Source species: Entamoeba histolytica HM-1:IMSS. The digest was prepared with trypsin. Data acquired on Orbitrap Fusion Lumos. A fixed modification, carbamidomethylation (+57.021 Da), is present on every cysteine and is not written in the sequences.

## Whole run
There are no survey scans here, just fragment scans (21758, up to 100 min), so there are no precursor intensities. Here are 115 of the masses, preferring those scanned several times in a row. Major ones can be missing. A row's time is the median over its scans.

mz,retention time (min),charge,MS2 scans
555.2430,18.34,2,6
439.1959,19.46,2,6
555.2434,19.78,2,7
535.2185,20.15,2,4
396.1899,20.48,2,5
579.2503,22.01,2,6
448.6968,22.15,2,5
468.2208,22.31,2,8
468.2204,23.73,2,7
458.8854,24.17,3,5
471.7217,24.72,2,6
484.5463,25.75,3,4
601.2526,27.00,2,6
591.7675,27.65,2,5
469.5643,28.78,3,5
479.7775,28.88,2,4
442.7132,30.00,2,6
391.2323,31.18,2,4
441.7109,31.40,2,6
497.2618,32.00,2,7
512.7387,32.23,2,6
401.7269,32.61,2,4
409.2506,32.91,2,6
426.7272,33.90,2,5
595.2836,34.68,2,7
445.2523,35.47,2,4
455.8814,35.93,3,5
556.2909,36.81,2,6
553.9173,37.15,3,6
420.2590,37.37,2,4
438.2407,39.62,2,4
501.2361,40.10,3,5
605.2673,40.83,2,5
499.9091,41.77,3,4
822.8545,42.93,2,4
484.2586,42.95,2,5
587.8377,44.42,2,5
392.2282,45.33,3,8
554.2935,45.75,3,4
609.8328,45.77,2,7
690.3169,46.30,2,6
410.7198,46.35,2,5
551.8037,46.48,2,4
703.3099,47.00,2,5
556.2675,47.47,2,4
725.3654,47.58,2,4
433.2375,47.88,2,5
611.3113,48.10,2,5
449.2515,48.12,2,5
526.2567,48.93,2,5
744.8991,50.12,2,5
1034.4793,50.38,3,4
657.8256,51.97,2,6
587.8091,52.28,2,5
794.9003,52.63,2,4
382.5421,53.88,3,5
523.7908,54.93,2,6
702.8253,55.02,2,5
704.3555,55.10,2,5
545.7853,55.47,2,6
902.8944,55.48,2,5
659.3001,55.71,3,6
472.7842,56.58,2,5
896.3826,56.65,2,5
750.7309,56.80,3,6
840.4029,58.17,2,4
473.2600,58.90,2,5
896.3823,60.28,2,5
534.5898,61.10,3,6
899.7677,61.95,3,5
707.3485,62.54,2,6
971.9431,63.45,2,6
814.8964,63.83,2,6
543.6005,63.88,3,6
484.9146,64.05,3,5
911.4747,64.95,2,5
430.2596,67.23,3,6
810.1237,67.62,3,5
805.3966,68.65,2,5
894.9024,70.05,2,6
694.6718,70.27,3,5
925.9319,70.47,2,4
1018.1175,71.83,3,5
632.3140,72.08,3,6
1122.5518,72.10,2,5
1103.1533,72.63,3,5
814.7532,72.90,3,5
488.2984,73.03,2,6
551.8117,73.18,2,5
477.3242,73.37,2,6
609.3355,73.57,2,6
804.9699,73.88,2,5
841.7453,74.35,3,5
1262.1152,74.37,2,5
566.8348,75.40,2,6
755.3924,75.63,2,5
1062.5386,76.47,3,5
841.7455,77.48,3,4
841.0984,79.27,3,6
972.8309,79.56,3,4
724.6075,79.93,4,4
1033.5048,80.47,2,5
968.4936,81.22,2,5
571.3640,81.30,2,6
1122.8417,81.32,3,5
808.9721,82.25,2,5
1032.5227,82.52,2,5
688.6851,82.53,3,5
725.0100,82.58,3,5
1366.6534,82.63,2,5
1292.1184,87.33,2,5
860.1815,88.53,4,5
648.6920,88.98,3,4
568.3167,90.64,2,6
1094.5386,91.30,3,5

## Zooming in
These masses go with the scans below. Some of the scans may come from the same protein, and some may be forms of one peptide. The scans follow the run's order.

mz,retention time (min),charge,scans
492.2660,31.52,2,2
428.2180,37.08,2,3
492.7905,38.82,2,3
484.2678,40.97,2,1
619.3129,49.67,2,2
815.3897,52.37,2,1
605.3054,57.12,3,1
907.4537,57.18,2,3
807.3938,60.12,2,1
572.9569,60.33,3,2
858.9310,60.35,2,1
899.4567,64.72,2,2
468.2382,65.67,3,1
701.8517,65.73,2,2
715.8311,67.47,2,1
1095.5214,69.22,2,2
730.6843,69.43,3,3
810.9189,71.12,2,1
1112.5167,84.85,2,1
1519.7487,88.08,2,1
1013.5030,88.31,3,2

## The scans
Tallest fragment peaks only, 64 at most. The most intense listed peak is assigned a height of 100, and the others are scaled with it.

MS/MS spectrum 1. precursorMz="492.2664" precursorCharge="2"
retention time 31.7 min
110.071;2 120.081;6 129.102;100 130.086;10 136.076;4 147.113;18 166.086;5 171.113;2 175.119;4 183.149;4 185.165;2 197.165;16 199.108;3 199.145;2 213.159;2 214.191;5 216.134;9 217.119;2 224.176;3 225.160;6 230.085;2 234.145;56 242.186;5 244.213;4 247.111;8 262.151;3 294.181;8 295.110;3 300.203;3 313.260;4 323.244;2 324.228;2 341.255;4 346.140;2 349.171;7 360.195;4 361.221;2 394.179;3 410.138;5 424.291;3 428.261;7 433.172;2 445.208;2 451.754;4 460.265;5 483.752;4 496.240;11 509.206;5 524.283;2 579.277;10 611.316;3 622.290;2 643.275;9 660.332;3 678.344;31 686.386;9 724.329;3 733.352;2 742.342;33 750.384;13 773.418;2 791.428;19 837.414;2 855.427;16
Explained peaks: y1 +K 147.113 | y2 +S 234.145 | y3 +D 349.171 | y4 +F 496.240 | y5 +M(ox) 643.275 | y6 +V 742.342 | y7 +I 855.427 | b2 +KI 242.186 | b3 +V 341.255 | b6 +M(ox)FD 750.384 | b7 +S 837.414 | y1-H2O 129.102 | y1-NH3 130.086 | y2-H2O 216.134 | y2-NH3 217.119 | y5-CH4SO 579.277 | y6-CH4SO 678.344 | y6-H2O 724.329 | y7-CH4SO 791.428 | b2-H2O 224.176 | b2-NH3 225.160 | b3-H2O 323.244 | b3-NH3 324.228 | b4-CH4SO 424.291 | b6-CH4SO 686.386 | b6-NH3 733.352 | b7-CH4SO 773.418 | a2 214.191 | a3 313.260 | precursor-CH4SO 2+ 460.265 | precursor-NH3 2+ 483.752 | int. IV-CO 185.165 | int. IV 213.159 | int. VM(ox) 247.111 | int. M(ox)F 295.110 | int. IVM(ox) 360.195 | int. VM(ox)F 394.179 | int. M(ox)FD 410.138 | int. VM(ox)FD 509.206 | immonium F 120.081
Hits: {"KIVM(ox)FDSK": "high"}
Protein: Malic enzyme, putative (EHI_044970, A0A8U0WNY6)

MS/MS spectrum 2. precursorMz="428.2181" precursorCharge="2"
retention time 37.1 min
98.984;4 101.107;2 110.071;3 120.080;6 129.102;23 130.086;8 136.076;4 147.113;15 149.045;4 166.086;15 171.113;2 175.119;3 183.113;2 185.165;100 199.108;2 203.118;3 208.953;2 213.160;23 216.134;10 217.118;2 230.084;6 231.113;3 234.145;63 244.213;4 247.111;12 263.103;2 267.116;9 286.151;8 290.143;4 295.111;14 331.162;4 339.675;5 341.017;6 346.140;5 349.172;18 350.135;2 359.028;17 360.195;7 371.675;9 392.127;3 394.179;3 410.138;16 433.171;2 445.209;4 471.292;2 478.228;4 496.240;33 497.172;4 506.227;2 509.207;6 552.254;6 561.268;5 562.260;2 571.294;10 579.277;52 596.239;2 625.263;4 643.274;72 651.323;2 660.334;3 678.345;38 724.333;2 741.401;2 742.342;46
Against scan 1, the neutral mass is about 128.10 Da lighter. Shared peaks include that scan's y1, y2, y3, y4, y5 and y6. Moved by the same mass: scan 1's b3 to 213.160 (b2 here).
Explained peaks: y1 +K 147.113 | y2 +S 234.145 | y3 +D 349.172 | y4 +F 496.240 | y5 +M(ox) 643.274 | y6 +V 742.342 | y6 2+ 371.675 | b2 +IV 213.160 | b3 +M(ox) 360.195 | y1-H2O 129.102 | y1-NH3 130.086 | y2-H2O 216.134 | y2-NH3 217.118 | y3-H2O 331.162 | y4-H2O 478.228 | y5-CH4SO 579.277 | y5-H2O 625.263 | y6-CH4SO 678.345 | y6-H2O 724.333 | y6-CH4SO 2+ 339.675 | a2 185.165 | int. VM(ox) 247.111 | int. FD 263.103 | int. M(ox)F-CO 267.116 | int. M(ox)F 295.111 | int. FDS 350.135 | int. VM(ox)F 394.179 | int. M(ox)FD 410.138 | int. M(ox)FDS 497.172 | int. VM(ox)FD 509.207 | immonium K 101.107 | immonium F 120.080
Hits: {"IVM(ox)FDSK": "high"}
Protein: Malic enzyme, putative (EHI_044970, A0A8U0WNY6)

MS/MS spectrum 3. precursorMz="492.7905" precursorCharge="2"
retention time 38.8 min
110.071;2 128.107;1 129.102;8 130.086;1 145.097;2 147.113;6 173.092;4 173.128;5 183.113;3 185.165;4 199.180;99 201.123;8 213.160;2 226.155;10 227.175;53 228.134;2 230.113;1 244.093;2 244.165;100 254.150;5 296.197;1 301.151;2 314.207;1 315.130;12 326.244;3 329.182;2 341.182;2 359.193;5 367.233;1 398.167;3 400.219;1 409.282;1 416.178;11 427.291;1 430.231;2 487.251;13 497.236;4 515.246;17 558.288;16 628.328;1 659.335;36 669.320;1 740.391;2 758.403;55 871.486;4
Explained peaks: y1 +K 147.113 | y2 +P 244.165 | y3 +D 359.193 | y4 +A 430.231 | y5 +G 487.251 | y6 +A 558.288 | y7 +T 659.335 | y8 +V 758.403 | y9 +I 871.486 | b2 +LI 227.175 | b3 +V 326.244 | b4 +T 427.291 | y1-H2O 129.102 | y1-NH3 130.086 | y2-H2O 226.155 | y3-H2O 341.182 | y8-H2O 740.391 | b4-H2O 409.282 | a2 199.180 | int. TA-CO 145.097 | int. TA 173.092 | int. VT-CO 173.128 | int. VT-H2O 183.113 | int. IV-CO 185.165 | int. VT 201.123 | int. IV 213.160 | int. TAG 230.113 | int. GAD 244.093 | int. IVT-H2O 296.197 | int. TAGA 301.151 | int. IVT 314.207 | int. AGAD 315.130 | int. VTAG 329.182
Hits: {"LIVTAGADPK": "high"}
Protein: Malic enzyme, putative (EHI_044970, A0A8U0WNY6)

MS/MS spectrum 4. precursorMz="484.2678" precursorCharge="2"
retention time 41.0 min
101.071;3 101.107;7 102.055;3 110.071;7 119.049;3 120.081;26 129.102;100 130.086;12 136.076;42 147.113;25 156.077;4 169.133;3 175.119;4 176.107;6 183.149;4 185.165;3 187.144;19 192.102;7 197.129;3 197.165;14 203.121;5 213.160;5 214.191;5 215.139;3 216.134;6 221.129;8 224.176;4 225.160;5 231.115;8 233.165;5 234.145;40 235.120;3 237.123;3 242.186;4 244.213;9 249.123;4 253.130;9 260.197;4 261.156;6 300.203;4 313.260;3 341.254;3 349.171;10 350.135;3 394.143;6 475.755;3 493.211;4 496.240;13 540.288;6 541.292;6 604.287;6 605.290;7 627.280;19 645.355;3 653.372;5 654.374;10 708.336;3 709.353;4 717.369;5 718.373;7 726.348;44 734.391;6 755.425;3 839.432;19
Against scan 1, this peptide measures about 16.00 Da lighter. The peaks in common include scan 1's b2, b3, y1, y2, y3 and y4. Moved by the same mass: that scan's b6 to 734.391, y5 to 627.280, y6 to 726.348, y7 to 839.432.
Explained peaks: y1 +K 147.113 | y2 +S 234.145 | y3 +D 349.171 | y4 +F 496.240 | y5 +M 627.280 | y6 +V 726.348 | y7 +I 839.432 | b2 +KI 242.186 | b3 +V 341.254 | b6 +MFD 734.391 | y1-H2O 129.102 | y1-NH3 130.086 | y2-H2O 216.134 | y6-H2O 708.336 | b2-H2O 224.176 | b2-NH3 225.160 | b6-NH3 717.369 | a1 101.107 | a2 214.191 | a3 313.260 | precursor-NH3 2+ 475.755 | int. IV-CO 185.165 | int. VM-CO 203.121 | int. IV 213.160 | int. VM 231.115 | int. FDS 350.135 | int. MFD 394.143 | int. VMFD 493.211 | immonium F 120.081
Hits: {"KIVMFDSK": "high"}
Protein: Malic enzyme, putative (EHI_044970, A0A8U0WNY6)

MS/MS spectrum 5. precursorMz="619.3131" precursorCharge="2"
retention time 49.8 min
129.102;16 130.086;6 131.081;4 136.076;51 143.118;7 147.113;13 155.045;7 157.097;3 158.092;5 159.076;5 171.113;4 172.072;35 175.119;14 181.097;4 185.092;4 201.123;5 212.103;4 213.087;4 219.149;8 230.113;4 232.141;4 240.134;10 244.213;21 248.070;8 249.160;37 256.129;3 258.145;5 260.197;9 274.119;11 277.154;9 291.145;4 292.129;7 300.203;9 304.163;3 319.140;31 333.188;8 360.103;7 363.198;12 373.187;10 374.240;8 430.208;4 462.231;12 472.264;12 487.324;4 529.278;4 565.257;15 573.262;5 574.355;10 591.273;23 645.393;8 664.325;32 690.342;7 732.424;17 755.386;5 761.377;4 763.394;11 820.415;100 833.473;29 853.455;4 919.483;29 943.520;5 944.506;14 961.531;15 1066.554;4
Explained peaks: y1 +R 175.119 | y3 +ST 363.198 | y5 +SD 565.257 | y6 +V 664.325 | y7 +V 763.394 | y8 +G 820.415 | y9 +V 919.483 | y10 +F 1066.554 | b2 +GN 172.072 | b3 +F 319.140 | y1-NH3 158.092 | b2-NH3 155.045 | a3 291.145 | int. FVG 304.163
Hits: {"GNFVGVVSDSTR": "high"}
Protein: Malic enzyme, putative (EHI_044970, A0A8U0WNY6)
Probably mixed in: LYQTSASLNLK, charge 2, m/z 619.34; its peaks: y1 147.113 | y2 260.197 | b2 277.154 | y3 374.240 | y4 487.324 | y5 574.355 | y6 645.393 | y7 732.424 | y8 833.473 | y9 961.531

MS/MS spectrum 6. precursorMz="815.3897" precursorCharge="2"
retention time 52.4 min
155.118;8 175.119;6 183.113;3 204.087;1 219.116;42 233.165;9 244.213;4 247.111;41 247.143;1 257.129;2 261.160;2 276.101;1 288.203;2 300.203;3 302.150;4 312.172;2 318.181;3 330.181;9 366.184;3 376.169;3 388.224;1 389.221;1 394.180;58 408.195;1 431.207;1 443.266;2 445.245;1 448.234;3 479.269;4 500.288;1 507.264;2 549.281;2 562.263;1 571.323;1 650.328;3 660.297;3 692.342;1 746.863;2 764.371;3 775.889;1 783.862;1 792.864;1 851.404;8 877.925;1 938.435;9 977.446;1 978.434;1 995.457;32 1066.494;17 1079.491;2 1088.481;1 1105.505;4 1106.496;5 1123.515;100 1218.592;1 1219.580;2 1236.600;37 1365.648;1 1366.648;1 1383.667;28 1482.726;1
Explained peaks: y1 +R 175.119 | y2 +L 288.203 | y3 +C 448.234 | y4 +T 549.281 | y5 +T 650.328 | y6 +N 764.371 | y7 +S 851.404 | y8 +S 938.435 | y9 +G 995.457 | y10 +A 1066.494 | y11 +G 1123.515 | y11 2+ 562.263 | y12 +I 1236.600 | y13 +F 1383.667 | y14 +V 1482.726 | b2 +M(ox)V 247.111 | b3 +F 394.180 | b4 +I 507.264 | b7 +GAG 692.342 | y3-NH3 431.207 | y9-H2O 977.446 | y9-NH3 978.434 | y11-H2O 1105.505 | y11-NH3 1106.496 | y12-H2O 1218.592 | y12-NH3 1219.580 | y13-H2O 1365.648 | y13-NH3 1366.648 | b2-CH4SO 183.113 | b3-CH4SO 330.181 | b3-H2O 376.169 | b4-CH4SO 443.266 | b5-CH4SO 500.288 | b6-CH4SO 571.323 | a2 219.116 | a3 366.184 | a4 479.269 | int. FI-CO 233.165 | int. VF 247.143 | int. FI 261.160 | int. FIG 318.181 | int. FIGA 389.221
Hits: {"M(ox)VFIGAGSSNTTCLR": "high"}
Protein: Malic enzyme, putative (EHI_044970, A0A8U0WNY6)

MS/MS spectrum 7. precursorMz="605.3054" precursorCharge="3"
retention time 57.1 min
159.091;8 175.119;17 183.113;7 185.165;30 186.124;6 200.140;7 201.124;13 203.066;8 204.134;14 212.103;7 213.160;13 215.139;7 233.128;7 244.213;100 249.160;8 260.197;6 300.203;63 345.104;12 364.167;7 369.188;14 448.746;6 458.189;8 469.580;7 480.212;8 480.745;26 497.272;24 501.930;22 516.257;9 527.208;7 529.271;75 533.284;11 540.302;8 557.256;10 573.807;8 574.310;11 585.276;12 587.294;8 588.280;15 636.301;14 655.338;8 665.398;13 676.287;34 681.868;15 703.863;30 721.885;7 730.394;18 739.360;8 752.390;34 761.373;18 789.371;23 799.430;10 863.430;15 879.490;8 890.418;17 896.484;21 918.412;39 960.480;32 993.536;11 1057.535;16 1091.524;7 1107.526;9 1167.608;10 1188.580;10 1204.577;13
Explained peaks: y2 +GK 204.134 | y4 +M(ox)E 480.212 | y6 +GV 636.301 | y9 +GGL 863.430 | y10 +P 960.480 | y10 2+ 480.745 | y11 +P 1057.535 | y11 2+ 529.271 | b2 +VL 213.160 | b6 557.256 | y2-H2O 186.124 | y9-CH4SO 799.430 | y10-CH4SO 896.484 | y10-CH4SO 2+ 448.746 | y11-CH4SO 993.536 | y11-CH4SO 2+ 497.272 | b8-H2O 739.360 | a2 185.165 | int. PGG 212.103 | int. GDGD 345.104
Hits: {"VLGDGDVTPPGGLGVM(ox)EGK": "fairly high"}
Protein: Malic enzyme, putative (EHI_044970, A0A8U0WNY6)

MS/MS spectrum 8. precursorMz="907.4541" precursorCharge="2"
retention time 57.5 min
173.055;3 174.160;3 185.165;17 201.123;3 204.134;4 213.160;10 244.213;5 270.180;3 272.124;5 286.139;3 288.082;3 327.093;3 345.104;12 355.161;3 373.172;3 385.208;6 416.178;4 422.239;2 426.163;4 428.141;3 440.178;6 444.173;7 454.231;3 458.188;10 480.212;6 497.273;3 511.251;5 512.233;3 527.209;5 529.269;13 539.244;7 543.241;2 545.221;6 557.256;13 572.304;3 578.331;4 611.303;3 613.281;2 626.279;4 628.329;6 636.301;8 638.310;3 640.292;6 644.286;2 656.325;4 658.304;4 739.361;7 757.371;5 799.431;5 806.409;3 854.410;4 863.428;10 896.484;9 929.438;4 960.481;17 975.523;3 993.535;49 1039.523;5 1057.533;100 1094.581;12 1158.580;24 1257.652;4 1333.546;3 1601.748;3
Same neutral mass as scan 7, in a different charge state and at about the same time. Recurring here: that scan's b6, y2, y4, y6, y9, y10, y11 and y11 2+.
Explained peaks: y2 +GK 204.134 | y4 +M(ox)E 480.212 | y6 +GV 636.301 | y8 +GL 806.409 | y9 +G 863.428 | y10 +P 960.481 | y11 +P 1057.533 | y11 2+ 529.269 | y12 +T 1158.580 | y13 +V 1257.652 | y17 1601.748 | b2 +VL 213.160 | b3 +G 270.180 | b4 +D 385.208 | b6 +GD 557.256 | b7 +V 656.325 | b8 +T 757.371 | y6-CH4SO 572.304 | y9-CH4SO 799.431 | y10-CH4SO 896.484 | y11-CH4SO 993.535 | y11-H2O 1039.523 | y11-CH4SO 2+ 497.273 | y12-CH4SO 1094.581 | b6-H2O 539.244 | b7-H2O 638.310 | b8-H2O 739.361 | a2 185.165 | a7 628.329 | int. GD 173.055 | int. VT 201.123 | int. GDV 272.124 | int. LGD 286.139 | int. DGD 288.082 | int. GDGD 345.104 | int. GDVT 373.172 | int. PPGGL 422.239
Hits: {"VLGDGDVTPPGGLGVM(ox)EGK": "high"}
Protein: Malic enzyme, putative (EHI_044970, A0A8U0WNY6)

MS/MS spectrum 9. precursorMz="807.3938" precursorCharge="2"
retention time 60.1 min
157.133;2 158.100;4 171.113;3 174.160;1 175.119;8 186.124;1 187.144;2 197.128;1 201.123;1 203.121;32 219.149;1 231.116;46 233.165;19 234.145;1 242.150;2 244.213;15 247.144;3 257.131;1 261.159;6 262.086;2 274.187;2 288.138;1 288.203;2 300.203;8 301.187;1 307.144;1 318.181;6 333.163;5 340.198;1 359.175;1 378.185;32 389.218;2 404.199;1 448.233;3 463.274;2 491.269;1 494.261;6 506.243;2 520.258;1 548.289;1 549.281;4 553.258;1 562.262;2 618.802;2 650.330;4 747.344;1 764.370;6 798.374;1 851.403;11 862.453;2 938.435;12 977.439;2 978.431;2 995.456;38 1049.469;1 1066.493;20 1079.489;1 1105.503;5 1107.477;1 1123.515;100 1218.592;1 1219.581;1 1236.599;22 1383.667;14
Relative to scan 6, the neutral mass is about 15.99 Da lighter. The peaks in common include scan 6's y7, y8, y9, y10, y11, y11 2+, y12 and y13. Moved by the same mass: that scan's b2 to 231.116, b3 to 378.185, b4 to 491.269.
Explained peaks: y1 +R 175.119 | y2 +L 288.203 | y3 +C 448.233 | y4 +T 549.281 | y5 +T 650.330 | y6 +N 764.370 | y7 +S 851.403 | y8 +S 938.435 | y9 +G 995.456 | y10 +A 1066.493 | y11 +G 1123.515 | y11 2+ 562.262 | y12 +I 1236.599 | y12 2+ 618.802 | y13 +F 1383.667 | b2 +MV 231.116 | b3 +F 378.185 | b4 +I 491.269 | b5 +G 548.289 | y6-NH3 747.344 | y9-H2O 977.439 | y9-NH3 978.431 | y10-NH3 1049.469 | y11-H2O 1105.503 | y11-H2O 2+ 553.258 | y12-H2O 1218.592 | y12-NH3 1219.581 | a2 203.121 | a4 463.274 | int. IG 171.113 | int. VF-CO 219.149 | int. FI-CO 233.165 | int. IGA 242.150 | int. VF 247.144 | int. FI 261.159 | int. TC 262.086 | int. FIG 318.181 | int. FIGA 389.218
Hits: {"MVFIGAGSSNTTCLR": "high"}
Protein: Malic enzyme, putative (EHI_044970, A0A8U0WNY6)

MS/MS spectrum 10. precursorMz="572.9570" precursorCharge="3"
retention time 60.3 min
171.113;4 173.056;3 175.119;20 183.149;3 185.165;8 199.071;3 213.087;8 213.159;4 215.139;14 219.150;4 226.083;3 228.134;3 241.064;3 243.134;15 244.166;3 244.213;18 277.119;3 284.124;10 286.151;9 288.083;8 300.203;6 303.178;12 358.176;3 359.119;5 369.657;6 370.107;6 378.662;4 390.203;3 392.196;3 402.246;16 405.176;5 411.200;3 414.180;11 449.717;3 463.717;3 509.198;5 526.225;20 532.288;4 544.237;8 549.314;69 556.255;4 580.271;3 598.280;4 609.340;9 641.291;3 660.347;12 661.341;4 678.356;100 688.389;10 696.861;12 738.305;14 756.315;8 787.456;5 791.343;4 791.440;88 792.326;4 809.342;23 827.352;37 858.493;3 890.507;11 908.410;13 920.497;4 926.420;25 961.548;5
Explained peaks: y1 +R 175.119 | y2 +Q 303.178 | y3 +V 402.246 | y4 +F 549.314 | y5 +E 678.356 | y6 +I 791.440 | y7 +V 890.507 | y8 +A 961.548 | b5 544.237 | b6 +P 641.291 | b7 +D 756.315 | b7 2+ 378.662 | b8 +A 827.352 | b8 2+ 414.180 | b9 +V 926.420 | b9 2+ 463.717 | y2-NH3 286.151 | y4-NH3 532.288 | y5-H2O 660.347 | b4-H2O 411.200 | b5-H2O 526.225 | b7-H2O 738.305 | b7-H2O 2+ 369.657 | b8-H2O 809.342 | b8-H2O 2+ 405.176 | b9-H2O 908.410 | int. AV 171.113 | int. VI-CO 185.165 | int. DP 213.087 | int. VI 213.159 | int. IE-CO 215.139 | int. VQ 228.134 | int. IE 243.134 | int. EF 277.119 | int. PDA 284.124 | int. IEF 390.203
Hits: {"EGKNDPDAVIEFVQR": "high"}
Protein: Malic enzyme, putative (EHI_044970, A0A8U0WNY6)

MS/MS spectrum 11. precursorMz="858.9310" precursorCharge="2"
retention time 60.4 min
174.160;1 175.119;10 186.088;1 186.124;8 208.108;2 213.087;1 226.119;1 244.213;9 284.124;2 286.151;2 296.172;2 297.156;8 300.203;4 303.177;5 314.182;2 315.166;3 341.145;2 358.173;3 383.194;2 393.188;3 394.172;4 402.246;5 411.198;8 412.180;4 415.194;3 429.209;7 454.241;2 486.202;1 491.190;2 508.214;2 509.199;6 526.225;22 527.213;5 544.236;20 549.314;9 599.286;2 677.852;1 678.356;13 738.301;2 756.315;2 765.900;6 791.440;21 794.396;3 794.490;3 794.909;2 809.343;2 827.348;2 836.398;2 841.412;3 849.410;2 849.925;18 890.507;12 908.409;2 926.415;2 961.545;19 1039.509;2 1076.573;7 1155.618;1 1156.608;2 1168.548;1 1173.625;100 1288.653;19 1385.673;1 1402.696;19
The same neutral mass as scan 10, at another charge and at about the same time. Shared peaks include scan 10's y1, y2, y3, y4, y5, y6, y7 and y8.
Explained peaks: y1 +R 175.119 | y2 +Q 303.177 | y3 +V 402.246 | y4 +F 549.314 | y5 +E 678.356 | y6 +I 791.440 | y7 +V 890.507 | y8 +A 961.545 | y9 +D 1076.573 | y10 +P 1173.625 | y11 +D 1288.653 | y12 +N 1402.696 | y13 2+ +K 765.900 | b3 +EGK 315.166 | b4 +N 429.209 | b5 +D 544.236 | b7 +PD 756.315 | b8 +A 827.348 | b9 +V 926.415 | b10 +I 1039.509 | b11 +E 1168.548 | y2-NH3 286.151 | y10-H2O 1155.618 | y10-NH3 1156.608 | y12-NH3 1385.673 | b3-H2O 297.156 | b4-H2O 411.198 | b4-NH3 412.180 | b5-H2O 526.225 | b5-NH3 527.213 | b7-H2O 738.301 | b8-H2O 809.343 | b9-H2O 908.409 | precursor-H2O 2+ 849.925 | int. GK 186.124 | int. DP 213.087 | int. PDA 284.124 | int. KND 358.173 | int. PDAV 383.194 | int. GKND 415.194
Hits: {"EGKNDPDAVIEFVQR": "high"}
Protein: Malic enzyme, putative (EHI_044970, A0A8U0WNY6)

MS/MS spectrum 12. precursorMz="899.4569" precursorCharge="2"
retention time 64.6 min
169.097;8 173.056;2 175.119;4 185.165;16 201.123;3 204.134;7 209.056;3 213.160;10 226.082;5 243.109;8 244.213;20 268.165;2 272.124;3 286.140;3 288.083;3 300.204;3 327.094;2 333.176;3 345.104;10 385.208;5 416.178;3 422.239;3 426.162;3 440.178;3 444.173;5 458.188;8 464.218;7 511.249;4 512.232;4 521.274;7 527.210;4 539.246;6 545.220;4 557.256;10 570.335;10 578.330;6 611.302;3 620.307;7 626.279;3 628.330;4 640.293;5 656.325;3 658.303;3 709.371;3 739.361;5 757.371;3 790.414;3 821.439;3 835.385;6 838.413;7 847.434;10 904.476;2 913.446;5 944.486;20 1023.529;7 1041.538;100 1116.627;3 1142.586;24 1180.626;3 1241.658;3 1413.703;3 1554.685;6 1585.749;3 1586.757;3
Against scan 8, this peptide measures about 15.99 Da lighter. Shared peaks include that scan's b2, b4, b6, b7, b8 and y2. Moved by the same mass: scan 8's y4 to 464.218, y6 to 620.307, y8 to 790.414, y9 to 847.434, y10 to 944.486.
Explained peaks: y2 +GK 204.134 | y3 +E 333.176 | y4 +M 464.218 | y6 +GV 620.307 | y8 +GL 790.414 | y9 +G 847.434 | y10 +P 944.486 | y11 +P 1041.538 | y11 2+ 521.274 | y12 +T 1142.586 | y13 +V 1241.658 | y15 +GD 1413.703 | y17 +GD 1585.749 | b2 +VL 213.160 | b4 +GD 385.208 | b6 +GD 557.256 | b7 +V 656.325 | b8 +T 757.371 | y11-H2O 1023.529 | b6-H2O 539.246 | b8-H2O 739.361 | a2 185.165 | a7 628.330 | int. GD 173.056 | int. VT 201.123 | int. GDV 272.124 | int. LGD 286.140 | int. DGD 288.083 | int. GDGD 345.104 | int. PPGGL 422.239 | y17 isotope 1586.757
Hits: {"VLGDGDVTPPGGLGVMEGK": "high"}
Protein: Malic enzyme, putative (EHI_044970, A0A8U0WNY6)

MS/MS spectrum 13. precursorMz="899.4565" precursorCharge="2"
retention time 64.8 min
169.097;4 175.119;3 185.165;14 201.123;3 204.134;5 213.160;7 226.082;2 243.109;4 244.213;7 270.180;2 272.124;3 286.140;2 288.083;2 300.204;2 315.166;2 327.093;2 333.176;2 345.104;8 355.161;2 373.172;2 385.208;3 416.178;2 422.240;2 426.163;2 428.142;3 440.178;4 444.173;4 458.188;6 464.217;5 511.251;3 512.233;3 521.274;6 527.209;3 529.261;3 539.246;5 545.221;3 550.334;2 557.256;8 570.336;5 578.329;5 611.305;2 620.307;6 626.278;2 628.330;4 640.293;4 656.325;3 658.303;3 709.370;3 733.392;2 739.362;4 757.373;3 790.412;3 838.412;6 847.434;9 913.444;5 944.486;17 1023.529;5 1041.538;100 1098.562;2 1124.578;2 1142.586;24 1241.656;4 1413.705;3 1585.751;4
Same precursor as scan 12 and at about the same time. Recurring here: scan 12's y9, y10, y11, y11 2+, y12, y13, y15 and y17.
Explained peaks: y2 +GK 204.134 | y3 +E 333.176 | y4 +M 464.217 | y6 +GV 620.307 | y7 +L 733.392 | y8 +G 790.412 | y9 +G 847.434 | y10 +P 944.486 | y11 +P 1041.538 | y11 2+ 521.274 | y12 +T 1142.586 | y13 +V 1241.656 | y15 +GD 1413.705 | y17 +GD 1585.751 | b2 +VL 213.160 | b3 +G 270.180 | b4 +D 385.208 | b6 +GD 557.256 | b7 +V 656.325 | b8 +T 757.373 | y3-H2O 315.166 | y11-H2O 1023.529 | y12-H2O 1124.578 | b6-H2O 539.246 | b8-H2O 739.362 | a2 185.165 | a6 529.261 | a7 628.330 | int. VT 201.123 | int. GDV 272.124 | int. LGD 286.140 | int. DGD 288.083 | int. GDGD 345.104 | int. GDVT 373.172 | int. PPGGL 422.240
Hits: {"VLGDGDVTPPGGLGVMEGK": "high"}
Protein: Malic enzyme, putative (EHI_044970, A0A8U0WNY6)

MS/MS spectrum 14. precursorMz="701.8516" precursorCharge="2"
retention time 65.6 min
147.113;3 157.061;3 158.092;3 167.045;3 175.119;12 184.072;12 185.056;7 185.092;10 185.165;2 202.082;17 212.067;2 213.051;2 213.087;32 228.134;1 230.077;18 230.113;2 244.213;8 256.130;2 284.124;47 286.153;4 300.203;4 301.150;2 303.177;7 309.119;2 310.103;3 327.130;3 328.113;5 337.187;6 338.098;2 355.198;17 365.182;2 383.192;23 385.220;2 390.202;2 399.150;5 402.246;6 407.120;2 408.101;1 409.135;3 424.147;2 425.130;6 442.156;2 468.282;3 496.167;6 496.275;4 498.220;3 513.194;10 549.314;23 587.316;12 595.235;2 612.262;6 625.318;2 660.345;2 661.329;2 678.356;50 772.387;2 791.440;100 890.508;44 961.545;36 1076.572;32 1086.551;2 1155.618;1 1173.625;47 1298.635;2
Against scan 11, the neutral mass is about 314.16 Da lighter. Recurring here: scan 11's y3, y4, y5, y6, y7, y8, y9 and y10. Shifted by that mass: scan 11's b5 to 230.077 (b2 here), b7 to 442.156 (b4 here), b8 to 513.194 (b5 here), b9 to 612.262 (b6 here).
Explained peaks: y1 +R 175.119 | y2 +Q 303.177 | y3 +V 402.246 | y4 +F 549.314 | y5 +E 678.356 | y6 +I 791.440 | y7 +V 890.508 | y8 +A 961.545 | y9 +D 1076.572 | y10 +P 1173.625 | y10 2+ 587.316 | b2 +ND 230.077 | b3 +P 327.130 | b4 +D 442.156 | b5 +A 513.194 | b6 +V 612.262 | y1-NH3 158.092 | y2-NH3 286.153 | y3-NH3 385.220 | y5-H2O 660.345 | y5-NH3 661.329 | y10-H2O 1155.618 | b2-H2O 212.067 | b2-NH3 213.051 | b3-H2O 309.119 | b3-NH3 310.103 | b4-H2O 424.147 | b4-NH3 425.130 | b5-NH3 496.167 | b6-NH3 595.235 | a2 202.082 | int. DP-CO 185.092 | int. DP 213.087 | int. VQ 228.134 | int. PDA 284.124 | int. DPD 328.113 | int. PDAV 383.192 | int. IEF 390.202 | int. DPDA 399.150 | int. PDAVI 496.275 | int. PDAVIE 625.318
Hits: {"NDPDAVIEFVQR": "high"}
Protein: Malic enzyme, putative (EHI_044970, A0A8U0WNY6)

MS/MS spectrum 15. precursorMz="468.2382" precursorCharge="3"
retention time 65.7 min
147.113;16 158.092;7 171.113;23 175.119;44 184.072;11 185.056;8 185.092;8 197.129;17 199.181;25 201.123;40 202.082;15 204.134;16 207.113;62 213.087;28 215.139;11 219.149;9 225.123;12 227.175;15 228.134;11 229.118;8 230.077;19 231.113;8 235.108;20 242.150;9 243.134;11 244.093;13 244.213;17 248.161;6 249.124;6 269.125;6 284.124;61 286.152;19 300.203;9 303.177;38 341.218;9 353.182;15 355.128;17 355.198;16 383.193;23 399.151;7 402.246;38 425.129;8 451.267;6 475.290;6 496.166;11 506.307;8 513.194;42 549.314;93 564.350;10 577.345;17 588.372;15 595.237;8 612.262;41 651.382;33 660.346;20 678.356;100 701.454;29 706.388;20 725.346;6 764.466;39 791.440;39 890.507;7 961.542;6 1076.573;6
The same neutral mass as scan 14, at another charge and at about the same time. Recurring here: that scan's y2, y3, y4, y5, y6, y7, y8 and y9.
Explained peaks: y1 +R 175.119 | y2 +Q 303.177 | y3 +V 402.246 | y4 +F 549.314 | y5 +E 678.356 | y6 +I 791.440 | y7 +V 890.507 | y8 +A 961.542 | y9 +D 1076.573 | b2 +ND 230.077 | b5 +PDA 513.194 | b6 +V 612.262 | b7 +I 725.346 | y1-NH3 158.092 | y2-NH3 286.152 | y5-H2O 660.346 | b4-NH3 425.129 | b5-NH3 496.166 | b6-NH3 595.237 | a2 202.082 | int. AV 171.113 | int. DP-CO 185.092 | int. DP 213.087 | int. IE-CO 215.139 | int. IE-H2O 225.123 | int. VQ 228.134 | int. IE 243.134 | int. PDA 284.124 | int. PDAV 383.193 | int. DPDA 399.151
Hits: {"NDPDAVIEFVQR": "high"}
Protein: Malic enzyme, putative (EHI_044970, A0A8U0WNY6)

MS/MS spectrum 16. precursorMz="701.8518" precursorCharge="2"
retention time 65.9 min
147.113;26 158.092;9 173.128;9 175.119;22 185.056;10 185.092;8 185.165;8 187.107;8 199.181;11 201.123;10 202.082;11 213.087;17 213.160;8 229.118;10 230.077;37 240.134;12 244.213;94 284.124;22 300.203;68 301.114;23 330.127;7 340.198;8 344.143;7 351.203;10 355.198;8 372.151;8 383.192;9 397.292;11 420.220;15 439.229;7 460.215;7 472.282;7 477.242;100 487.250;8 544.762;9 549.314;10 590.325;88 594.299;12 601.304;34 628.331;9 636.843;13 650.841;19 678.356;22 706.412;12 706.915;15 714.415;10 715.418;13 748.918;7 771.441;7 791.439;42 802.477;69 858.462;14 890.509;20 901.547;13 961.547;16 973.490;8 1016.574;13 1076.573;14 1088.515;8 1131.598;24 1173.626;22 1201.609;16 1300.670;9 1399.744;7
The same precursor as scan 14 and at about the same time. Shared peaks include that scan's y1, y4, y5, y6, y7, y8, y9 and y10.
Explained peaks: y1 +R 175.119 | y4 +FVQ 549.314 | y5 +E 678.356 | y6 +I 791.439 | y7 +V 890.509 | y8 +A 961.547 | y9 +D 1076.573 | y10 +P 1173.626 | b2 +ND 230.077 | y1-NH3 158.092 | a2 202.082
Hits: {"NDPDAVIEFVQR": "high"}
Protein: Malic enzyme, putative (EHI_044970, A0A8U0WNY6)

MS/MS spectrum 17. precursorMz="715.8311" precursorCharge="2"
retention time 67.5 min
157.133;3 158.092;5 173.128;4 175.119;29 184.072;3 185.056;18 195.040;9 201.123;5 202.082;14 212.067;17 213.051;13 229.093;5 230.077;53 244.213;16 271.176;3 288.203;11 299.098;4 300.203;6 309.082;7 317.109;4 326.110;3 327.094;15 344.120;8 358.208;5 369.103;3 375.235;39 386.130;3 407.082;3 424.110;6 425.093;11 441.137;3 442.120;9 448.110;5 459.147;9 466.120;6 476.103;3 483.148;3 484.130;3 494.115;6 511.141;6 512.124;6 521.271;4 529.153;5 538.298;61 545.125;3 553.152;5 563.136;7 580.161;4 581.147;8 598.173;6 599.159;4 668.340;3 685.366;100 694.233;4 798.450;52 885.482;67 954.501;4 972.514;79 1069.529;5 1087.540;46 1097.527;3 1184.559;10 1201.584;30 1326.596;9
Explained peaks: y1 +R 175.119 | y2 +L 288.203 | y3 +S 375.235 | y4 +Y 538.298 | y5 +F 685.366 | y6 +L 798.450 | y7 +S 885.482 | y8 +S 972.514 | y9 +D 1087.540 | y10 +N 1201.584 | b2 +DN 230.077 | b3 +N 344.120 | b4 +D 459.147 | y1-NH3 158.092 | y2-NH3 271.176 | y3-NH3 358.208 | y4-NH3 521.271 | y5-NH3 668.340 | y8-H2O 954.501 | y9-H2O 1069.529 | y10-NH3 1184.559 | b2-H2O 212.067 | b2-NH3 213.051 | b3-H2O 326.110 | b3-NH3 327.094 | b4-H2O 441.137 | b4-NH3 442.120 | b5-NH3 529.153 | a2 202.082 | int. SL-CO 173.128 | int. SL 201.123 | int. NN 229.093 | int. NDS-H2O 299.098 | int. NDS 317.109
Hits: {"DNNDSSLFYSLR": "high"}
Protein: Malic enzyme, putative (EHI_044970, A0A8U0WNY6)

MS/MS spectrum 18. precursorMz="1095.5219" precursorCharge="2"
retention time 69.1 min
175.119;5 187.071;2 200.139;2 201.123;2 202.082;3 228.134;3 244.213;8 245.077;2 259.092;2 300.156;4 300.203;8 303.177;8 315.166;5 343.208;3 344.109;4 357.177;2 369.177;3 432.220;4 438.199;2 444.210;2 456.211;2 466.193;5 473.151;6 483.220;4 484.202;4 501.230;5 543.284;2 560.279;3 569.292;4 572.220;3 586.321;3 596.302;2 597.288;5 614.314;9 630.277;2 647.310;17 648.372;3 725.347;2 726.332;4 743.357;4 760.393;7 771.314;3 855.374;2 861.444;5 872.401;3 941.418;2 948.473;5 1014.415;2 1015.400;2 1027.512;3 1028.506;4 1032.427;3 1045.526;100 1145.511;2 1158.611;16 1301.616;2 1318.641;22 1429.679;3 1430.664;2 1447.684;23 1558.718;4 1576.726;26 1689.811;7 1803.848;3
Explained peaks: y1 +R 175.119 | y2 +Q 303.177 | y3 +E 432.220 | y4 +Q 560.279 | y5 +S 647.310 | y6 +L 760.393 | y7 +T 861.444 | y8 +S 948.473 | y9 +P 1045.526 | y10 +L 1158.611 | y11 +C 1318.641 | y12 +E 1447.684 | y13 +E 1576.726 | y14 +L 1689.811 | y15 +N 1803.848 | b2 +AD 187.071 | b3 +L 300.156 | b5 +SN 501.230 | b6 +L 614.314 | b7 +E 743.357 | b8 +E 872.401 | b9 +C 1032.427 | b10 +L 1145.511 | y5-NH3 630.277 | y9-H2O 1027.512 | y9-NH3 1028.506 | y11-NH3 1301.616 | y12-H2O 1429.679 | y13-H2O 1558.718 | b4-H2O 369.177 | b5-H2O 483.220 | b5-NH3 484.202 | b6-H2O 596.302 | b6-NH3 597.288 | b7-H2O 725.347 | b7-NH3 726.332 | b8-NH3 855.374 | b9-H2O 1014.415 | b9-NH3 1015.400 | a6 586.321 | int. NL-CO 200.139 | int. LS 201.123 | int. SN 202.082 | int. NL 228.134 | int. EE 259.092 | int. LSN 315.166 | int. NLE 357.177 | int. SNLE 444.210
Hits: {"ADLSNLEECLPSTLSQEQR": "high"}
Protein: Malic enzyme, putative (EHI_044970, A0A8U0WNY6)

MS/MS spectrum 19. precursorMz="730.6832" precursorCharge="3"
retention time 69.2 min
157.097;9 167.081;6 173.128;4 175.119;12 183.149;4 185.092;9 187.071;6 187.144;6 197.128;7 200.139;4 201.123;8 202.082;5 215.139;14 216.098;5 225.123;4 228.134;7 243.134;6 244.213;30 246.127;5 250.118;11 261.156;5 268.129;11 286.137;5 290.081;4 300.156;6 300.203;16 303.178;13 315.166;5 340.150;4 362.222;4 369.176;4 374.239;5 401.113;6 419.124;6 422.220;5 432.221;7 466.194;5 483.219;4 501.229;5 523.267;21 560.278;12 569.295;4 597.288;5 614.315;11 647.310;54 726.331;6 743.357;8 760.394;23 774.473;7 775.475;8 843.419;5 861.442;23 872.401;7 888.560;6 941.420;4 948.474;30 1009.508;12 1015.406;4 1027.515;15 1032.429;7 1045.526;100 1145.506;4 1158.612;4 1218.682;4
Same neutral mass as scan 18, in a different charge state and at about the same time. Shared peaks include scan 18's y3, y4, y5, y6, y7, y8, y9 and y10.
Explained peaks: y1 +R 175.119 | y2 +Q 303.178 | y3 +E 432.221 | y4 +Q 560.278 | y5 +S 647.310 | y6 +L 760.394 | y7 +T 861.442 | y8 +S 948.474 | y9 +P 1045.526 | y9 2+ 523.267 | y10 +L 1158.612 | b2 +AD 187.071 | b3 +L 300.156 | b5 +SN 501.229 | b6 +L 614.315 | b7 +E 743.357 | b8 +E 872.401 | b9 +C 1032.429 | b10 +L 1145.506 | y7-H2O 2+ 422.220 | y9-H2O 1027.515 | b4-H2O 369.176 | b5-H2O 483.219 | b6-NH3 597.288 | b7-NH3 726.331 | b9-NH3 1015.406 | int. PS-CO 157.097 | int. PS-H2O 167.081 | int. LS-CO 173.128 | int. PS 185.092 | int. TL-CO 187.144 | int. TL-H2O 197.128 | int. NL-CO 200.139 | int. LS 201.123 | int. SN 202.082 | int. TL 215.139 | int. SQ 216.098 | int. LE-H2O 225.123 | int. NL 228.134 | int. LE 243.134 | int. PST-H2O 268.129 | int. PST 286.137 | int. EC 290.081 | int. LSN 315.166 | int. EEC-H2O 401.113 | int. EEC 419.124
Hits: {"ADLSNLEECLPSTLSQEQR": "high"}
Protein: Malic enzyme, putative (EHI_044970, A0A8U0WNY6)

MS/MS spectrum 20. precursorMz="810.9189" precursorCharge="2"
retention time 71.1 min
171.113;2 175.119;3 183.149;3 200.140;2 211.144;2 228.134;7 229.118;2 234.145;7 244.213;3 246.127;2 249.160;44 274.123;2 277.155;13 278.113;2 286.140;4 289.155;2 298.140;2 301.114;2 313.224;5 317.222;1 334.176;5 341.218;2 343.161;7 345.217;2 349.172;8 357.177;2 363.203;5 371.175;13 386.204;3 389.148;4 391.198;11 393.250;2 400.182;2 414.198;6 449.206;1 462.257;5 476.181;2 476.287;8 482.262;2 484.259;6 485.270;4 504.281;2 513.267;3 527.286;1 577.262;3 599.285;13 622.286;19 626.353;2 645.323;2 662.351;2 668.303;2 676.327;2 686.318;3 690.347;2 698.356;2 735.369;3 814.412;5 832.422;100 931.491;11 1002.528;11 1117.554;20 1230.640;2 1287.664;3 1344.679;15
Explained peaks: y2 +SK 234.145 | y3 +D 349.172 | y4 +I 462.257 | y5 +C 622.286 | y6 +I 735.369 | y7 +P 832.422 | y8 +V 931.491 | y9 +A 1002.528 | y10 +D 1117.554 | y11 +I 1230.640 | y12 +G 1287.664 | y13 +G 1344.679 | b2 +YL 277.155 | b3 +G 334.176 | b4 +G 391.198 | b5 +I 504.281 | b7 +DA 690.347 | y7-H2O 814.412 | a2 249.160 | a4 363.203 | a5 476.287 | a7 662.351 | int. LG 171.113 | int. PI-CO 183.149 | int. PI 211.144 | int. LGG 228.134 | int. ID 229.118 | int. IC-CO 246.127 | int. IC 274.123 | int. GID 286.140 | int. LGGI 341.218 | int. GGID 343.161 | int. GIDA 357.177 | int. PIC 371.175 | int. CID 389.148 | int. CIDS 476.181 | int. PICI 484.259 | int. PICID 599.285 | int. PICIDS 686.318
Hits: {"YLGGIDAVPICIDSK": "high"}
Protein: Malic enzyme, putative (EHI_044970, A0A8U0WNY6)

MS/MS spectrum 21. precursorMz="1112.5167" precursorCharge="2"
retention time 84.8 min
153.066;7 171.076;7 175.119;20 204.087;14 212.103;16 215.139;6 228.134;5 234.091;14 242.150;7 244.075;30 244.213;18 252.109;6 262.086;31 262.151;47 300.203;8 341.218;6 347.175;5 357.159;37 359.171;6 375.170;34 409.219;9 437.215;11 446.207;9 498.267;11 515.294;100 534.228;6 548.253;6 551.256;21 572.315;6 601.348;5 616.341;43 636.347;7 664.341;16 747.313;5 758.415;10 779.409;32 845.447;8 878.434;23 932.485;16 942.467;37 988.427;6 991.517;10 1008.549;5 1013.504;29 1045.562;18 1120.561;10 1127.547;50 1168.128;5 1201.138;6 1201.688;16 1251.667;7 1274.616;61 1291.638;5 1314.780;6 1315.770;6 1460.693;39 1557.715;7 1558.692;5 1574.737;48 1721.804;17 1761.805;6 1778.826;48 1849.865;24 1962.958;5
Explained peaks: y1 +R 175.119 | y2 +S 262.151 | y5 +PGV 515.294 | y6 +T 616.341 | y7 +Y 779.409 | y8 +Y 942.467 | y9 +A 1013.504 | y10 +N 1127.547 | y11 +F 1274.616 | y12 +W 1460.693 | y13 +N 1574.737 | y14 +F 1721.804 | y15 +G 1778.826 | y16 +A 1849.865 | y17 +L 1962.958 | b2 +CT 262.086 | b3 +L 375.170 | b4 +A 446.207 | y5-NH3 498.267 | y13-NH3 1557.715 | y15-NH3 1761.805 | b2-H2O 244.075 | b3-H2O 357.159 | b7-NH3 747.313 | a2 234.091 | a3 347.175 | int. TL 215.139 | int. LAG 242.150
Hits: {"CTLAGFNWFNAYYTPGVSR": "high"}
Protein: Malic enzyme, putative (EHI_044970, A0A8U0WNY6)

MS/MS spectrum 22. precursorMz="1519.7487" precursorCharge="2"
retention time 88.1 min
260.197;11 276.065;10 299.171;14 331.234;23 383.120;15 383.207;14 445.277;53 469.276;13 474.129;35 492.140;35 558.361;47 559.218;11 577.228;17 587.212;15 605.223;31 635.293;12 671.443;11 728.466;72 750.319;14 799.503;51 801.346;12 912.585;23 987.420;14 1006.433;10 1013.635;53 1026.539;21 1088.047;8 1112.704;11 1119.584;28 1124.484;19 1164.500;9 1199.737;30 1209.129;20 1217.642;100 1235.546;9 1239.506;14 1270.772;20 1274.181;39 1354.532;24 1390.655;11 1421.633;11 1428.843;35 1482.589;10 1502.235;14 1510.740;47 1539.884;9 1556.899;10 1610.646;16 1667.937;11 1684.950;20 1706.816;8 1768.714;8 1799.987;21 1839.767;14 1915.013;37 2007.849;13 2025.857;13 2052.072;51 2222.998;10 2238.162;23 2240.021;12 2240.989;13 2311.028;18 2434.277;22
Explained peaks: y2 +LK 260.197 | y3 +A 331.234 | y4 +N 445.277 | y5 +L 558.361 | y6 +L 671.443 | y7 +G 728.466 | y8 +A 799.503 | y9 +L 912.585 | y10 +T 1013.635 | y11 +V 1112.704 | y12 +S 1199.737 | y13 +A 1270.772 | y15 +GT 1428.843 | y16 +Q 1556.899 | y17 +Q 1684.950 | y18 +D 1799.987 | y19 +D 1915.013 | y20 +H 2052.072 | y20 2+ 1026.539 | y21 +W 2238.162 | y21 2+ 1119.584 | y23 +PV 2434.277 | y23 2+ 1217.642 | y24 2+ +I 1274.181 | b4 492.140 | b5 +I 605.223 | b7 +PV 801.346 | b8 +W 987.420 | b9 +H 1124.484 | b10 +D 1239.506 | b11 +D 1354.532 | b12 +Q 1482.589 | b13 +Q 1610.646 | b15 +GT 1768.714 | b16 +A 1839.767 | b18 +SV 2025.857 | b21 +TLA 2311.028 | y16-NH3 1539.884 | y17-NH3 1667.937 | y23-NH3 2+ 1209.129 | b4-H2O 474.129 | b5-H2O 587.212 | b18-H2O 2007.849 | a5 577.228 | precursor-H2O 2+ 1510.740 | int. CD 276.065 | int. LNA 299.171 | int. PVW 383.207 | int. PVWHD 635.293 | int. PVWHDD 750.319
Hits: {"ESCDIPVWHDDQQGTASVTLAGLLNALK": "high"}
Protein: Malic enzyme, putative (EHI_044970, A0A8U0WNY6)

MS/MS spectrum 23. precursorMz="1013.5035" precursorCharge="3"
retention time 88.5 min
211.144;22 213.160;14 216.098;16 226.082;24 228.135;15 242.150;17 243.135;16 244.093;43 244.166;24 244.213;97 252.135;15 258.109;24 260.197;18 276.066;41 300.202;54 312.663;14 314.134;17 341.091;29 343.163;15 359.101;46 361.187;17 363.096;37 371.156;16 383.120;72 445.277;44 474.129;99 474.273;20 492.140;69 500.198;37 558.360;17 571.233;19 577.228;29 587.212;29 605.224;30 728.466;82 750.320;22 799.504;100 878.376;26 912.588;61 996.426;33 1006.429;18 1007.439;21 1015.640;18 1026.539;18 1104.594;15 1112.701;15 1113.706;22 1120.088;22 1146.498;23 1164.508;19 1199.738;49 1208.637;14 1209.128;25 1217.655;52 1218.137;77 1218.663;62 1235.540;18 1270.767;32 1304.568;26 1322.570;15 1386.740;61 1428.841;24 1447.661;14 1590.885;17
Same neutral mass as scan 22, at another charge and at about the same time. The peaks in common include that scan's y7, y8, y9, y11, y12, y13, y15 and y20 2+.
Explained peaks: y2 +LK 260.197 | y4 +NA 445.277 | y5 +L 558.360 | y7 +GL 728.466 | y8 +A 799.504 | y9 +L 912.588 | y11 +VT 1112.701 | y12 +S 1199.738 | y13 +A 1270.767 | y15 +GT 1428.841 | y20 2+ 1026.539 | b4 492.140 | b5 +I 605.224 | y23-H2O 2+ 1208.637 | y23-NH3 2+ 1209.128 | b3-H2O 359.101 | b4-H2O 474.129 | b5-H2O 587.212 | a5 577.228 | int. LAG 242.150 | int. SCD 363.096 | int. PVWHDD 750.320
Hits: {"ESCDIPVWHDDQQGTASVTLAGLLNALK": "fairly high"}
Protein: Malic enzyme, putative (EHI_044970, A0A8U0WNY6)

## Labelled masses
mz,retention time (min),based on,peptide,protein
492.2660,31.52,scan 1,KIVM(ox)FDSK,"Malic enzyme, putative (A0A8U0WNY6)"
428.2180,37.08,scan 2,IVM(ox)FDSK,"Malic enzyme, putative (A0A8U0WNY6)"
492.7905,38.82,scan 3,LIVTAGADPK,"Malic enzyme, putative (A0A8U0WNY6)"
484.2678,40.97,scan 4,KIVMFDSK,"Malic enzyme, putative (A0A8U0WNY6)"
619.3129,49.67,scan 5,GNFVGVVSDSTR,"Malic enzyme, putative (A0A8U0WNY6)"
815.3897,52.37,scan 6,M(ox)VFIGAGSSNTTCLR,"Malic enzyme, putative (A0A8U0WNY6)"
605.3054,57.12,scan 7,VLGDGDVTPPGGLGVM(ox)EGK,"Malic enzyme, putative (A0A8U0WNY6)"
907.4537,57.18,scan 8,VLGDGDVTPPGGLGVM(ox)EGK,"Malic enzyme, putative (A0A8U0WNY6)"
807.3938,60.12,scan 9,MVFIGAGSSNTTCLR,"Malic enzyme, putative (A0A8U0WNY6)"
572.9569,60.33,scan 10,EGKNDPDAVIEFVQR,"Malic enzyme, putative (A0A8U0WNY6)"
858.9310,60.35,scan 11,EGKNDPDAVIEFVQR,"Malic enzyme, putative (A0A8U0WNY6)"
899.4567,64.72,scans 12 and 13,VLGDGDVTPPGGLGVMEGK,"Malic enzyme, putative (A0A8U0WNY6)"
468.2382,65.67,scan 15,NDPDAVIEFVQR,"Malic enzyme, putative (A0A8U0WNY6)"
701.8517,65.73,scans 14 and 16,NDPDAVIEFVQR,"Malic enzyme, putative (A0A8U0WNY6)"
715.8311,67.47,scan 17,DNNDSSLFYSLR,"Malic enzyme, putative (A0A8U0WNY6)"
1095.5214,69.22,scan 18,ADLSNLEECLPSTLSQEQR,"Malic enzyme, putative (A0A8U0WNY6)"
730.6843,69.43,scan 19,ADLSNLEECLPSTLSQEQR,"Malic enzyme, putative (A0A8U0WNY6)"
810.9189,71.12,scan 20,YLGGIDAVPICIDSK,"Malic enzyme, putative (A0A8U0WNY6)"
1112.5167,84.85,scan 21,CTLAGFNWFNAYYTPGVSR,"Malic enzyme, putative (A0A8U0WNY6)"
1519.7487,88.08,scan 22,ESCDIPVWHDDQQGTASVTLAGLLNALK,"Malic enzyme, putative (A0A8U0WNY6)"
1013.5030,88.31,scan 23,ESCDIPVWHDDQQGTASVTLAGLLNALK,"Malic enzyme, putative (A0A8U0WNY6)"

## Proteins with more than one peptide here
- Scans 1, 2, 3, 4, 5, 6, 7, 8, 9, 10, 11, 12, 13, 14, 15, 16, 17, 18, 19, 20, 21, 22 and 23: 13 peptides of Malic enzyme, putative (EHI_044970, A0A8U0WNY6). These scans cover residues 6-24, 53-71, 78-120, 126-140, 143-157, 184-211 and 222-254 of its 487 residues.